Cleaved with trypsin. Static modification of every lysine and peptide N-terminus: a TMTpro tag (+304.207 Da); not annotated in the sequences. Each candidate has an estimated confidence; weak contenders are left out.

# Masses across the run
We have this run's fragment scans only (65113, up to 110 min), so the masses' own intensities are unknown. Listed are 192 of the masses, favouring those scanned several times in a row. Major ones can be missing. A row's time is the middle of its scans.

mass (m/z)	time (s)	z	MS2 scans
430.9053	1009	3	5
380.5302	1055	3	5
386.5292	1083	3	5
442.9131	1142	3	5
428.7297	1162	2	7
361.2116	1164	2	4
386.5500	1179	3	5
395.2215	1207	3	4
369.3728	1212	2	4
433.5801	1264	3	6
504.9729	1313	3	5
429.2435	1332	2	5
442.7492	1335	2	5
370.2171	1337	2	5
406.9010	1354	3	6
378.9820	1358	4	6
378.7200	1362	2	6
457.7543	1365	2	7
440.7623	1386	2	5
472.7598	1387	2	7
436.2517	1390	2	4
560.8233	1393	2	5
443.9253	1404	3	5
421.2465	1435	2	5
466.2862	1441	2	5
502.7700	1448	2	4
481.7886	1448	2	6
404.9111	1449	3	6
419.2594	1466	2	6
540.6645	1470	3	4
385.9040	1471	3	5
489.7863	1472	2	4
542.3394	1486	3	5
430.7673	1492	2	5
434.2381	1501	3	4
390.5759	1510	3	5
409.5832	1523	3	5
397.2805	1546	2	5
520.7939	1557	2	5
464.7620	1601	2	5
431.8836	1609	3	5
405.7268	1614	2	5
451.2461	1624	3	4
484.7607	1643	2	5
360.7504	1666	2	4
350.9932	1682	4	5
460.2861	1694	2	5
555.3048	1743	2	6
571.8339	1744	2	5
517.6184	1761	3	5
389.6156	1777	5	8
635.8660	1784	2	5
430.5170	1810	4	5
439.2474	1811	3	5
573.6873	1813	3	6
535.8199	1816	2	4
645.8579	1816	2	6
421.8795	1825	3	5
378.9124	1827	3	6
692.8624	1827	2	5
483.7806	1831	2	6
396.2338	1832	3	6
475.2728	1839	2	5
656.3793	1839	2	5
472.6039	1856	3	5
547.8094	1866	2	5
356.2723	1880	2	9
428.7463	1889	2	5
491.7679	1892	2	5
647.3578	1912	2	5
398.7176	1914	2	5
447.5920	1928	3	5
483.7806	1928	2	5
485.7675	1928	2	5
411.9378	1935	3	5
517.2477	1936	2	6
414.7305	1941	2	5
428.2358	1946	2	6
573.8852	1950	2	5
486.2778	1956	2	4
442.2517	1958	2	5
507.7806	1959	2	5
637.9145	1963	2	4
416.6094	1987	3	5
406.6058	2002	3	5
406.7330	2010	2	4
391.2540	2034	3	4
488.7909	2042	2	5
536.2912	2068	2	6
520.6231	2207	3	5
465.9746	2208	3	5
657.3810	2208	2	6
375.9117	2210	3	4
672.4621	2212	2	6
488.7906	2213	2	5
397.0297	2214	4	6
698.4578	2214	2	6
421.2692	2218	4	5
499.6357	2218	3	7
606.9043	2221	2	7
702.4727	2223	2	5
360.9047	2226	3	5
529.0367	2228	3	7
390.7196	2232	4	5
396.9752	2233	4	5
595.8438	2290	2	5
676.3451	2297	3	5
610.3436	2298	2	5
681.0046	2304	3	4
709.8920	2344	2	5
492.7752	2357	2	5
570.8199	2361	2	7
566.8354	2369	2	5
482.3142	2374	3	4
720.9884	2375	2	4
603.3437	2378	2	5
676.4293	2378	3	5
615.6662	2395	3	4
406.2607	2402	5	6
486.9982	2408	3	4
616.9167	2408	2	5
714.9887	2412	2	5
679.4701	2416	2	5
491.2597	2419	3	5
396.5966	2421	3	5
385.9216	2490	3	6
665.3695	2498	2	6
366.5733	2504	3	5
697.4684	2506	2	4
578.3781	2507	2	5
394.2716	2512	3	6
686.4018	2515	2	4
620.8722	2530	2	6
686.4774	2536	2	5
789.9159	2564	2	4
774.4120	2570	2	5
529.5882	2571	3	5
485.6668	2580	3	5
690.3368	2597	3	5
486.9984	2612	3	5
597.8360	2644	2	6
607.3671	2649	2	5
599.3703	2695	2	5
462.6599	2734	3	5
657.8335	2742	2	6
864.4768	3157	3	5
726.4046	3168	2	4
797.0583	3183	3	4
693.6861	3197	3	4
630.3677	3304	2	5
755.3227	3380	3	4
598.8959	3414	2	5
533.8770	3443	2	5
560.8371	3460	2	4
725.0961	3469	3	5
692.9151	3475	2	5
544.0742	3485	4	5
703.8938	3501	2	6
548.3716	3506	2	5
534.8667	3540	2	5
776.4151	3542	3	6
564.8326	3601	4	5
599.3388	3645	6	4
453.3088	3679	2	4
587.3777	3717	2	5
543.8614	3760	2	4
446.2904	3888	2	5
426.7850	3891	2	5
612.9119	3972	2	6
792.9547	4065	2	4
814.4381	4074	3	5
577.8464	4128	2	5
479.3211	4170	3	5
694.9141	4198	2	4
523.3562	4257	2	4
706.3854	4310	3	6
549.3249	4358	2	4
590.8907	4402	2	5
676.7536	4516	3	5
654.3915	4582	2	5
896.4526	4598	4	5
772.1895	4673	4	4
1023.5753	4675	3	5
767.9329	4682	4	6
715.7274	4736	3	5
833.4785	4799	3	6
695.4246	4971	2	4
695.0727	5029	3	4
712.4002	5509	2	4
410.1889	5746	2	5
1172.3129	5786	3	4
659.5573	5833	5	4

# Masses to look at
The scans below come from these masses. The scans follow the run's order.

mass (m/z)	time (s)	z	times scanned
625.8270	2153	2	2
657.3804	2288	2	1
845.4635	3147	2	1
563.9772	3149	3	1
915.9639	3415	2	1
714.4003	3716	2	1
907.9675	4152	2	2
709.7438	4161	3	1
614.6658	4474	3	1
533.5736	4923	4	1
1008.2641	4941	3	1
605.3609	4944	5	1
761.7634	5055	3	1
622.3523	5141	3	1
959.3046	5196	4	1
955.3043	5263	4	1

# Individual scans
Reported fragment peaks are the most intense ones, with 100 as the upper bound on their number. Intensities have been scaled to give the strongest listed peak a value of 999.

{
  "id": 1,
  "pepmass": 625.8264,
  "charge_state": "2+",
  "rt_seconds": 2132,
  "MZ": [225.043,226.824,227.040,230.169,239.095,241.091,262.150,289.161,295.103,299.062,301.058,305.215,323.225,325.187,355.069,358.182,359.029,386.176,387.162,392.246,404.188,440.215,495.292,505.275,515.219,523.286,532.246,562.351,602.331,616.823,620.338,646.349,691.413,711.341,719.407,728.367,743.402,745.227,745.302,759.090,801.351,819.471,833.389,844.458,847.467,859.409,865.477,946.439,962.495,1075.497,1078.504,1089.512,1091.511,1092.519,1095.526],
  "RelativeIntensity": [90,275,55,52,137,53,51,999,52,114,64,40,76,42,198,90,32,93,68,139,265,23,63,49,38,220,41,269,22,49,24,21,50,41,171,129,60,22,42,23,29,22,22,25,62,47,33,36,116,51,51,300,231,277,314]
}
Peptide call: SMPVQDGGR [0.99]
Peak assignments: 289.161: y3, 305.215: whole tag, 325.187: internal PVQ, 386.176: y4-H2O, 387.162: y4-NH3, 392.246: b1, 404.188: y4, 440.215: internal PVQD, 495.292: a2, 505.275: b2-H2O, 515.219: y5-NH3, 523.286: b2, 532.246: y5, 602.331: b3-H2O, 616.823: parent-H2O++, 620.338: b3, 691.413: a4, 711.341: y7-NH3, 719.407: b4, 728.367: y7, 819.471: a5, 847.467: b5, 859.409: y8, 962.495: b6

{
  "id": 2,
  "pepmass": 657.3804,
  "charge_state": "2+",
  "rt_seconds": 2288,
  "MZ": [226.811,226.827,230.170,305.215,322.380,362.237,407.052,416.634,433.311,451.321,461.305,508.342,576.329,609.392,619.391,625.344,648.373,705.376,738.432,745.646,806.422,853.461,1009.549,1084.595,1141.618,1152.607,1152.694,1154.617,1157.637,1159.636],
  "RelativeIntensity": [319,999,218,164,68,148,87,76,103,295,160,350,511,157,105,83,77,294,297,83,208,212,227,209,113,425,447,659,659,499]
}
Peptide call: GVN(+0.98)ETGK [0.99]
Peak assignments: 305.215: whole tag, 362.237: b1, 433.311: a2, 451.321: y1, 461.305: b2, 508.342: y2, 576.329: b3, 609.392: y3, 648.373: parent-H2O++, 705.376: b4, 738.432: y4, 806.422: b5, 853.461: y5

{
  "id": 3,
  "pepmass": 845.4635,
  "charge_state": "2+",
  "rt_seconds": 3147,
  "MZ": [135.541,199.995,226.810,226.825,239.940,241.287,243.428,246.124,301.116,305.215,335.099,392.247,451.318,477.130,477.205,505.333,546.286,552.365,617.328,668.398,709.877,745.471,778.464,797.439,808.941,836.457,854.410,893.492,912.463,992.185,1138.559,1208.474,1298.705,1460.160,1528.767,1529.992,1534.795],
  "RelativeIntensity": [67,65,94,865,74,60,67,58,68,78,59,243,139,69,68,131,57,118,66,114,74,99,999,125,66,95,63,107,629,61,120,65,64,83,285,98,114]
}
Peptide call: SIYEDPETK [0.99]
Peak assignments: 305.215: whole tag, 392.247: b1, 451.318: y1, 505.333: b2, 552.365: y2, 668.398: b3, 778.464: y4, 797.439: b4, 836.457: parent-H2O++, 893.492: y5, 912.463: b5, 1138.559: b7

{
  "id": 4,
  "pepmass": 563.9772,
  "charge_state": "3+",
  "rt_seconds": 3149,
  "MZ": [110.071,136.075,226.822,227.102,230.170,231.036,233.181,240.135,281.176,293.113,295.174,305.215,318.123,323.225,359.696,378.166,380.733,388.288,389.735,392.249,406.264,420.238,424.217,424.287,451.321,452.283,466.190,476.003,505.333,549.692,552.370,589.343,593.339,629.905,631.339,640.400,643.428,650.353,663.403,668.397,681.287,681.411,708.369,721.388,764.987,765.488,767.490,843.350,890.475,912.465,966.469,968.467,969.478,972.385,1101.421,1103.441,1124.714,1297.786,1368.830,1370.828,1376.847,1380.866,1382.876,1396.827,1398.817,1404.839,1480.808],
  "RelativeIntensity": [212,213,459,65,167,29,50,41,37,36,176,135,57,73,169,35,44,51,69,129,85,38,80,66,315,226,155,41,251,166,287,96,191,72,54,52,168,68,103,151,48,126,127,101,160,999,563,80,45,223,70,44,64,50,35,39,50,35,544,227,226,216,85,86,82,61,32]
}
Same neutral mass as scan 3, at another charge and at about the same time. Shared peaks include scan 3's b1, b2, b3, b5, y1 and y2.
Peptide call: SIYEDPETK [0.99]
Peak assignments: 136.075: Y immonium, 305.215: whole tag, 380.733: y4-H2O++, 389.735: y4++, 392.249: b1, 451.321: y1, 505.333: b2, 552.370: y2, 640.400: a3, 663.403: y3-H2O, 668.397: b3, 681.411: y3, 912.465: b5

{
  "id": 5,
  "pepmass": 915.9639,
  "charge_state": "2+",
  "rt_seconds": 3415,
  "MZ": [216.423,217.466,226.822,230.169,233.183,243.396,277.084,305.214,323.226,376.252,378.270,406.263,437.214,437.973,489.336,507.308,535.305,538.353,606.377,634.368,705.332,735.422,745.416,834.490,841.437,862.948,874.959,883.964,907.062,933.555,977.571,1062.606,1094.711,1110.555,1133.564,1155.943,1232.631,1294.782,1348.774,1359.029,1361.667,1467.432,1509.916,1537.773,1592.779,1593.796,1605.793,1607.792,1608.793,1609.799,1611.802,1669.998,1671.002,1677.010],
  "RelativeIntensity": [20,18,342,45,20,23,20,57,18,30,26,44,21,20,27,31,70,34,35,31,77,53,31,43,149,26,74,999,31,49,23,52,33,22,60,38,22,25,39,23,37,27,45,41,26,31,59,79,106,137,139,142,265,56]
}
Peptide call: TEVTVVEGM(+15.99)QFDR [0.90]
Peak assignments: 305.214: whole tag, 378.270: a1, 406.263: b1, 437.214: y3, 507.308: a2, 535.305: b2, 606.377: a3, 634.368: b3, 705.332: y6-CH4SO, 735.422: b4, 834.490: b5, 883.964: parent-CH4SO++, 933.555: b6, 1062.606: b7, 1133.564: y10-CH4SO, 1232.631: y11-CH4SO, 1361.667: y12-CH4SO

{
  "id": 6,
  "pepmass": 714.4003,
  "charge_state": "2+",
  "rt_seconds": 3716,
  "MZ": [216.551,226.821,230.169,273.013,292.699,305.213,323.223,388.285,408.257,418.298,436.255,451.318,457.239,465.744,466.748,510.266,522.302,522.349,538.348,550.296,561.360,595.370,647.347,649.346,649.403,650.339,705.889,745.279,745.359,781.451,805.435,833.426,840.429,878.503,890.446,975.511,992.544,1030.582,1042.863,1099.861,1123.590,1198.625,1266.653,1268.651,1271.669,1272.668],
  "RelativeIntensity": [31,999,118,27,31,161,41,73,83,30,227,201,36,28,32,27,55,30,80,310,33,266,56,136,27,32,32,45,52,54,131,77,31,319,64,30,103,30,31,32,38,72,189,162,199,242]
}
Peptide call: MNPWGSK [0.99]
Peak assignments: 305.213: whole tag, 408.257: a1, 436.255: b1, 451.318: y1, 522.302: a2, 538.348: y2, 550.296: b2, 595.370: y3, 647.347: b3, 705.889: parent-NH3++, 781.451: y4, 805.435: a4, 833.426: b4, 878.503: y5, 890.446: b5, 975.511: y6-NH3, 992.544: y6

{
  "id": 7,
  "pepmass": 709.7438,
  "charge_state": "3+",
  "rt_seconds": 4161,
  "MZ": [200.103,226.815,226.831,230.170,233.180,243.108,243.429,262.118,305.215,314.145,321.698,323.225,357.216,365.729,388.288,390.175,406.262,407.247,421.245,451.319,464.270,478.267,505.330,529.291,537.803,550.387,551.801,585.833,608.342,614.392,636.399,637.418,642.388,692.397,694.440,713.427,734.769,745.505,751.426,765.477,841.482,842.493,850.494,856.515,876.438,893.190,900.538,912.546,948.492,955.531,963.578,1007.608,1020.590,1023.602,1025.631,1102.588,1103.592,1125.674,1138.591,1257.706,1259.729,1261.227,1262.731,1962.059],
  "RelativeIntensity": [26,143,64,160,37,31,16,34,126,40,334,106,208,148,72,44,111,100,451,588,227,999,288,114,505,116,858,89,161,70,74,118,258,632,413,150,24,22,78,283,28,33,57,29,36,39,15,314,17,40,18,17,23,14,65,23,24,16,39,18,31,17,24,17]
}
Peptide call: TVHAQNFIFAGSVK [0.99]
Peak assignments: 200.103: internal AQ, 243.108: internal QN, 262.118: internal NF, 305.215: whole tag, 314.145: internal AQN, 321.698: b3++, 357.216: b4++, 390.175: internal QNF, 406.262: b1, 421.245: b5++, 451.319: y1, 478.267: b6++, 505.330: b2, 550.387: y2, 551.801: b7++, 608.342: b8++, 614.392: a3, 637.418: y3, 642.388: b3, 694.440: y4, 713.427: b4, 765.477: y5, 841.482: b5, 912.546: y6, 955.531: b6, 1025.631: y7, 1102.588: b7, 1103.592: b7 13C

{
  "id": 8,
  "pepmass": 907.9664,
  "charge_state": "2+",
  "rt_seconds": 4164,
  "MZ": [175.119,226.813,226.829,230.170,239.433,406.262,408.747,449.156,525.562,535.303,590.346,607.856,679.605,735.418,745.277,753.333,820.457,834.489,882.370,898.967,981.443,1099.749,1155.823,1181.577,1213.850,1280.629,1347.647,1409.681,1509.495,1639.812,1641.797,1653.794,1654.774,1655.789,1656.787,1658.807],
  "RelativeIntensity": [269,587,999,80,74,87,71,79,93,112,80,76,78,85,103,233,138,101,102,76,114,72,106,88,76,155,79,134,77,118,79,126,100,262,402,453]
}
Against scan 5, this peptide measures about 15.99 Da lighter. The peaks in common include scan 5's b1, b2, b4 and b5.
Peptide call: TEVTVVEGMQFDR [0.99]
Peak assignments: 175.119: y1, 406.262: b1, 535.303: b2, 735.418: b4, 753.333: y6, 834.489: b5, 882.370: y7, 898.967: parent-H2O++, 981.443: y8, 1280.629: y11, 1409.681: y12

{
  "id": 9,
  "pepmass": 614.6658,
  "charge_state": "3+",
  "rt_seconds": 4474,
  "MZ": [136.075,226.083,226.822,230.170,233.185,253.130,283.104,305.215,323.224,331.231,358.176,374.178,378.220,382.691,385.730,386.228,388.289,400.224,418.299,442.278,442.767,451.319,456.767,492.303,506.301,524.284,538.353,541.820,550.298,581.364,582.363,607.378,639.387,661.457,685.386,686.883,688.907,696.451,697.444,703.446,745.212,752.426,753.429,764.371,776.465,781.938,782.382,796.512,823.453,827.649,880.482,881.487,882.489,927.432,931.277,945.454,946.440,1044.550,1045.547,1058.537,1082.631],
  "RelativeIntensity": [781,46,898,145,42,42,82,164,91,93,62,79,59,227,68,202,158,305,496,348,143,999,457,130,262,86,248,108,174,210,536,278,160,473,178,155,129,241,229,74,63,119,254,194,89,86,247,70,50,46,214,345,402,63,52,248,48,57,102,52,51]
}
Peptide call: MNMTYLVM(+15.99)SK [0.99]
Peak assignments: 136.075: Y immonium, 305.215: whole tag, 451.319: y1, 538.353: y2, 550.298: b2, 685.386: y3, 764.371: b4-H2O, 782.382: b4, 927.432: b5-H2O, 945.454: b5, 1058.537: b6

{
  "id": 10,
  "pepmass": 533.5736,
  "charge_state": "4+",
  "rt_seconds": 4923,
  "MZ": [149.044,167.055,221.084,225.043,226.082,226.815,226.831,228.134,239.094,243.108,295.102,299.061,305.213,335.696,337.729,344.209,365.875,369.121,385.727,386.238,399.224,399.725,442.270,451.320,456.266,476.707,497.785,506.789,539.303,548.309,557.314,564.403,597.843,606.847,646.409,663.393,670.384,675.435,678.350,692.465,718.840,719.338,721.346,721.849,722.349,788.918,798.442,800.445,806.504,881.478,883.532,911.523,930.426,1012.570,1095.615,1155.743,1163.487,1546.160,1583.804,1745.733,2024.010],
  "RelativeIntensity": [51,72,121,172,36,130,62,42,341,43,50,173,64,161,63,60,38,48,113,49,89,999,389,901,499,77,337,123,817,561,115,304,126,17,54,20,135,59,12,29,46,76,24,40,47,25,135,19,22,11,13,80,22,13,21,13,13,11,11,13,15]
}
Peptide call: HIDQITTVLNQLK [0.99]
Peak assignments: 228.134: internal LN, 243.108: internal NQ, 305.213: whole tag, 335.696: b3++, 399.725: b4++, 442.270: b1, 451.320: y1, 456.266: b5++, 497.785: b6-H2O++, 506.789: b6++, 548.309: b7-H2O++, 557.314: b7++, 564.403: y2, 597.843: b8-H2O++, 606.847: b8++, 663.393: b9++, 670.384: b3, 675.435: y3-NH3, 692.465: y3, 798.442: b4, 806.504: y4, 883.532: a5, 911.523: b5, 1012.570: b6, 1095.615: b7-H2O

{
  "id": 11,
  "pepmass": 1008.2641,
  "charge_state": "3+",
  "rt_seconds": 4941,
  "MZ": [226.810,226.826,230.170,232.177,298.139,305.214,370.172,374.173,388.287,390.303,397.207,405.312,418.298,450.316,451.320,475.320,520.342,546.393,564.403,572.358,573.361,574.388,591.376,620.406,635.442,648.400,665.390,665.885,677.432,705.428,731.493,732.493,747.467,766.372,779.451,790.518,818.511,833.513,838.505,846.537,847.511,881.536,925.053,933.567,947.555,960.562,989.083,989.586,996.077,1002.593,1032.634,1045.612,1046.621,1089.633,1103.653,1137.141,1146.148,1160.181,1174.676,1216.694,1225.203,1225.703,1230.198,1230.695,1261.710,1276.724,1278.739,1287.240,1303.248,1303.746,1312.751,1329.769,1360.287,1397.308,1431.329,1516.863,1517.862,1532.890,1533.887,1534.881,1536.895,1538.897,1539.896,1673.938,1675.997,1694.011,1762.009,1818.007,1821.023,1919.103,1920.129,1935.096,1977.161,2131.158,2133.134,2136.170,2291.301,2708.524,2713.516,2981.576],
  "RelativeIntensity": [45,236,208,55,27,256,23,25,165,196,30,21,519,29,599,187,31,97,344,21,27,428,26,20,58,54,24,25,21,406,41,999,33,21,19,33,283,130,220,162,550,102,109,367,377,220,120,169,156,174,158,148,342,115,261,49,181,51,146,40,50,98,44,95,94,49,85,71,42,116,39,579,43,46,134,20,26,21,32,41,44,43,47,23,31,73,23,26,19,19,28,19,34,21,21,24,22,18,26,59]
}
Peptide call: IGVMIEVGASKPEAVSNPALK [0.99]
Peak assignments: 298.139: internal PEA, 305.214: whole tag, 370.172: internal SNPA, 374.173: internal MIE, 390.303: a1, 397.207: internal PEAV, 418.298: b1, 451.320: y1, 475.320: b2, 520.342: internal SK, 546.393: a3, 564.403: y2, 574.388: b3, 591.376: internal ASK, 635.442: y3, 648.400: internal GASK, 665.390: y10++, 677.432: a4, 705.428: b4, 732.493: y4, 790.518: a5, 818.511: b5, 838.505: b11-H2O++, 846.537: y5, 847.511: b11++, 881.536: y11++, 925.053: y12++, 933.567: y6, 947.555: b6, 960.562: b13++, 989.083: y14++, 989.586: y14++ 13C, 996.077: b14++, 1002.593: parent-NH3+++, 1032.634: y7, 1045.612: b15++, 1046.621: b7, 1103.653: b8, 1137.141: b17-H2O++, 1146.148: b17++, 1174.676: b9, 1216.694: y18-NH3++, 1225.203: y18++, 1225.703: y18++ 13C, 1230.198: b19++, 1230.695: b19++ 13C, 1261.710: b10, 1303.248: y20++, 1303.746: y20++ 13C, 1312.751: y10-NH3, 1329.769: y10, 1675.997: b11-H2O, 1694.011: b11, 1977.161: y14, 2291.301: b17

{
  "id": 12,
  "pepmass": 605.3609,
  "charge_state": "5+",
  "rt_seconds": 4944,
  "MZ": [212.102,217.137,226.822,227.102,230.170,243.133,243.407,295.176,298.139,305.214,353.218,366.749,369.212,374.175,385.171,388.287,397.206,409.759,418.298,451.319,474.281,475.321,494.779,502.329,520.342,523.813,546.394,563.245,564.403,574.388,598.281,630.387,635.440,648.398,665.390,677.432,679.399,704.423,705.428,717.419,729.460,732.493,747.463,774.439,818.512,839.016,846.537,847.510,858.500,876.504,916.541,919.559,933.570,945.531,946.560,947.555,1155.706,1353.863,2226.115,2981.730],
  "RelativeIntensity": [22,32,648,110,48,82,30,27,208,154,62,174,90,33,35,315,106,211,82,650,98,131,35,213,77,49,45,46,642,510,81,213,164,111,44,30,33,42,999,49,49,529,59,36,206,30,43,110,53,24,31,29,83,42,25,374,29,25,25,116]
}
Same neutral mass as scan 11, in a different charge state and at about the same time. The peaks in common include scan 11's b11++, y1, y2, y3, y4, y5, y6 and y10++.
Peptide call: IGVMIEVGASKPEAVSNPALK [0.99]
Peak assignments: 212.102: internal NP, 227.102: internal PE, 243.133: internal IE, 298.139: internal PEA, 305.214: whole tag, 366.749: y4++, 374.175: internal MIE, 397.206: internal PEAV, 418.298: b1, 451.319: y1, 475.321: b2, 502.329: internal SK-H2O, 520.342: internal SK, 546.394: a3, 564.403: y2, 574.388: b3, 598.281: internal PEAVSN, 635.440: y3, 648.398: internal GASK, 665.390: y10++, 677.432: a4, 705.428: b4, 732.493: y4, 818.512: b5, 846.537: y5, 847.510: b11++, 916.541: y6-NH3, 919.559: a6, 933.570: y6, 947.555: b6

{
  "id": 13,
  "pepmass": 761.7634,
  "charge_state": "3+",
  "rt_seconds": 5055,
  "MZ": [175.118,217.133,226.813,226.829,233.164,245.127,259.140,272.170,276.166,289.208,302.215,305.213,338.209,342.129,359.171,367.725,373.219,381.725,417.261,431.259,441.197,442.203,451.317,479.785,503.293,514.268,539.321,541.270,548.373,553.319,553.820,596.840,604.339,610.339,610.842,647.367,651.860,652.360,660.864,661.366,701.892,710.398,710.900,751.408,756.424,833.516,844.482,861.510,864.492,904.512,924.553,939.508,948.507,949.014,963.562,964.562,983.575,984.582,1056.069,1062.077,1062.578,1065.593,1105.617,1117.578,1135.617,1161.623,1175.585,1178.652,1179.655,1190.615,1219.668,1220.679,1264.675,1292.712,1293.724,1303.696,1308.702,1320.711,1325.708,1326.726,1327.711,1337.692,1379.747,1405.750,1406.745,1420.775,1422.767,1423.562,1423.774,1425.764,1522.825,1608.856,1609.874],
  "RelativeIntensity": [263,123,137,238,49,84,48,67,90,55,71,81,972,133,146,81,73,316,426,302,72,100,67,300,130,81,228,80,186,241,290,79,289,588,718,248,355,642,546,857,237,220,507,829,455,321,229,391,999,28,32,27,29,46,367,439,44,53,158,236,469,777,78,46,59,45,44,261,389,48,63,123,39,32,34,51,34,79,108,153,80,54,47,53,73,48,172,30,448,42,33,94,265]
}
Peptide call: RVDSVPFNTVIFTNLTR [0.99]
Peak assignments: 175.118: y1, 217.133: internal PF-CO, 245.127: internal PF, 259.140: y2-NH3, 276.166: y2, 305.213: whole tag, 338.209: b3++, 359.171: internal PFN, 381.725: b4++, 431.259: b5++, 479.785: b6++, 503.293: y4, 553.319: b7++, 553.820: b7++ 13C, 604.339: y5, 610.339: b8++, 610.842: b8++ 13C, 651.860: b9-H2O++, 660.864: b9++, 661.366: b9++ 13C, 701.892: b10-NH3++, 710.398: b10++, 751.408: y6, 833.516: a5, 844.482: b5-NH3, 861.510: b5, 864.492: y7, 939.508: b14-NH3++, 963.562: y8, 964.562: y8 13C, 1105.617: b7, 1161.623: y10-NH3, 1178.652: y10, 1219.668: b8, 1303.696: b9-NH3, 1308.702: y11-NH3, 1320.711: b9, 1325.708: y11, 1405.750: y12-NH3, 1406.745: y12-NH3 13C, 1422.767: y12, 1608.856: y14

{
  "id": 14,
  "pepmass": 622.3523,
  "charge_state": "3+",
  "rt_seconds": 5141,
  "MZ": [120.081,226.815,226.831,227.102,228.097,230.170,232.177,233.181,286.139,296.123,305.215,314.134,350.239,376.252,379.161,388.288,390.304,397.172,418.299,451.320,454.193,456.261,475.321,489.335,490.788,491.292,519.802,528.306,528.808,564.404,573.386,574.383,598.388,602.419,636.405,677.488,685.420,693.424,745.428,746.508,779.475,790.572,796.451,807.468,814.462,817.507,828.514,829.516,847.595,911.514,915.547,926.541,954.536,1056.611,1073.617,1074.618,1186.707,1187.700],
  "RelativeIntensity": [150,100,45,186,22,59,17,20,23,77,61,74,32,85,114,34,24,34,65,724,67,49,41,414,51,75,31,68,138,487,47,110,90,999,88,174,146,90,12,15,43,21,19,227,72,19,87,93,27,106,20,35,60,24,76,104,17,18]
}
Peptide call: AIFGNFPESFK [0.99]
Peak assignments: 120.081: F immonium, 296.123: internal PES-H2O, 305.215: whole tag, 314.134: internal PES, 376.252: b1, 451.320: y1, 456.261: y5++, 489.335: b2, 598.388: y2, 636.405: b3, 685.420: y3, 693.424: b4, 779.475: a5, 796.451: y4-H2O, 807.468: b5, 814.462: y4, 911.514: y5, 926.541: a6, 954.536: b6

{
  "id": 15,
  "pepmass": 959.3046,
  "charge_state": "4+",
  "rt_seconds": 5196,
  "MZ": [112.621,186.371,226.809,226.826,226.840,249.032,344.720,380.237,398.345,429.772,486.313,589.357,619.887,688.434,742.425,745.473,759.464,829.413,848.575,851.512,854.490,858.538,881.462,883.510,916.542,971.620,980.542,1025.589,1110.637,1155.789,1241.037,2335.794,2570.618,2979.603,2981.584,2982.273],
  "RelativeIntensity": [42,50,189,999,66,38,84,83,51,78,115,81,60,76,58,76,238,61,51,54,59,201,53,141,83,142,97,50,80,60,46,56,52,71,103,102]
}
Peptide call: GNLVAVISN(+0.98)GTAVLGLGNIGPAAGKPVM(+15.99)EGK [0.90]
Peak assignments: 589.357: b3, 688.434: b4, 759.464: b5, 851.512: y12-CH4SO++, 858.538: b6, 883.510: y12++, 916.542: y6-CH4SO, 971.620: b7, 980.542: y6, 1025.589: y15++, 1110.637: y17++

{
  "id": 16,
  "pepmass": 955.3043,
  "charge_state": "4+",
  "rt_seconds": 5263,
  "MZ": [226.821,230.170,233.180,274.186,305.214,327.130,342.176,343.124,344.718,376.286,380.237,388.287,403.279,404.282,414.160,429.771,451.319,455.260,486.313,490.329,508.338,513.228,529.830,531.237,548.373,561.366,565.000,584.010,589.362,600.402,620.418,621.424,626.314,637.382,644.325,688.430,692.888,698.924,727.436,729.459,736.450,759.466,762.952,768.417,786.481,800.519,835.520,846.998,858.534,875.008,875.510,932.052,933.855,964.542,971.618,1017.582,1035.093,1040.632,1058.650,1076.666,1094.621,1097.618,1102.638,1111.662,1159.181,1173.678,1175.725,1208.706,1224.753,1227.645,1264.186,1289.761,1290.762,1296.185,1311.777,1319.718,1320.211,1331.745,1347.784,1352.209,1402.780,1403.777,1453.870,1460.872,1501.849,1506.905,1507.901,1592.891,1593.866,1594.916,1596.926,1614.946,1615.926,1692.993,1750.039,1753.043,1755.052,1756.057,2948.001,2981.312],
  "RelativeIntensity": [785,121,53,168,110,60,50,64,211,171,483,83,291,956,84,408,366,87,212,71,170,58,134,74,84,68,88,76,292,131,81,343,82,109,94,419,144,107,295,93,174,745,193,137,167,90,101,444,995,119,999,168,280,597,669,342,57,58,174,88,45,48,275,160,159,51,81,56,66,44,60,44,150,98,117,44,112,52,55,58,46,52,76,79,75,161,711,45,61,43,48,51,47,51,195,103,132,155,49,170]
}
Relative to scan 15, this peptide measures about 16.00 Da lighter. The peaks in common include scan 15's b3, b4, b5, b6 and b7. Moved by the same mass, divided by the ion's charge: scan 15's y6 to 964.542, y12++ to 875.510, y15++ to 1017.582, y17++ to 1102.638.
Peptide call: GNLVAVISN(+0.98)GTAVLGLGNIGPAAGKPVMEGK [0.98]
Peak assignments: 305.214: whole tag, 342.176: internal GLGN, 451.319: y1, 490.329: y2-H2O, 508.338: y2, 561.366: a3, 565.000: y11+++, 584.010: y12+++, 589.362: b3, 637.382: y3, 688.430: b4, 698.924: y7++, 727.436: y8++, 729.459: internal PAAGK, 759.466: b5, 762.952: y9++, 768.417: y4, 846.998: y11++, 858.534: b6, 875.510: y12++, 932.052: y13++, 964.542: y6, 971.618: b7, 1017.582: y15++, 1040.632: b8-H2O, 1058.650: b8, 1102.638: y17++, 1159.181: y18++, 1173.678: b9, 1208.706: y19++, 1331.745: b11, 1402.780: b12, 1403.777: b12 13C, 1453.870: y8, 1501.849: b13, 1596.926: b14-H2O, 1614.946: b14, 1692.993: y11

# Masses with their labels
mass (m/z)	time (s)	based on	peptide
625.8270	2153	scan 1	SMPVQDGGR
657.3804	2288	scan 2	GVN(+0.98)ETGK
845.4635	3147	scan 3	SIYEDPETK
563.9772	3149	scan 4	SIYEDPETK
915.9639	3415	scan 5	TEVTVVEGM(+15.99)QFDR
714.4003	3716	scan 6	MNPWGSK
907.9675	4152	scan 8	TEVTVVEGMQFDR
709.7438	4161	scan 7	TVHAQNFIFAGSVK
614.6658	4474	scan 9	MNMTYLVM(+15.99)SK
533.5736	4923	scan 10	HIDQITTVLNQLK
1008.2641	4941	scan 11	IGVMIEVGASKPEAVSNPALK
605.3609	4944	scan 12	IGVMIEVGASKPEAVSNPALK
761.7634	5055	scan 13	RVDSVPFNTVIFTNLTR
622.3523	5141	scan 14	AIFGNFPESFK
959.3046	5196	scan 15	GNLVAVISN(+0.98)GTAVLGLGNIGPAAGKPVM(+15.99)EGK
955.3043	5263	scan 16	GNLVAVISN(+0.98)GTAVLGLGNIGPAAGKPVMEGK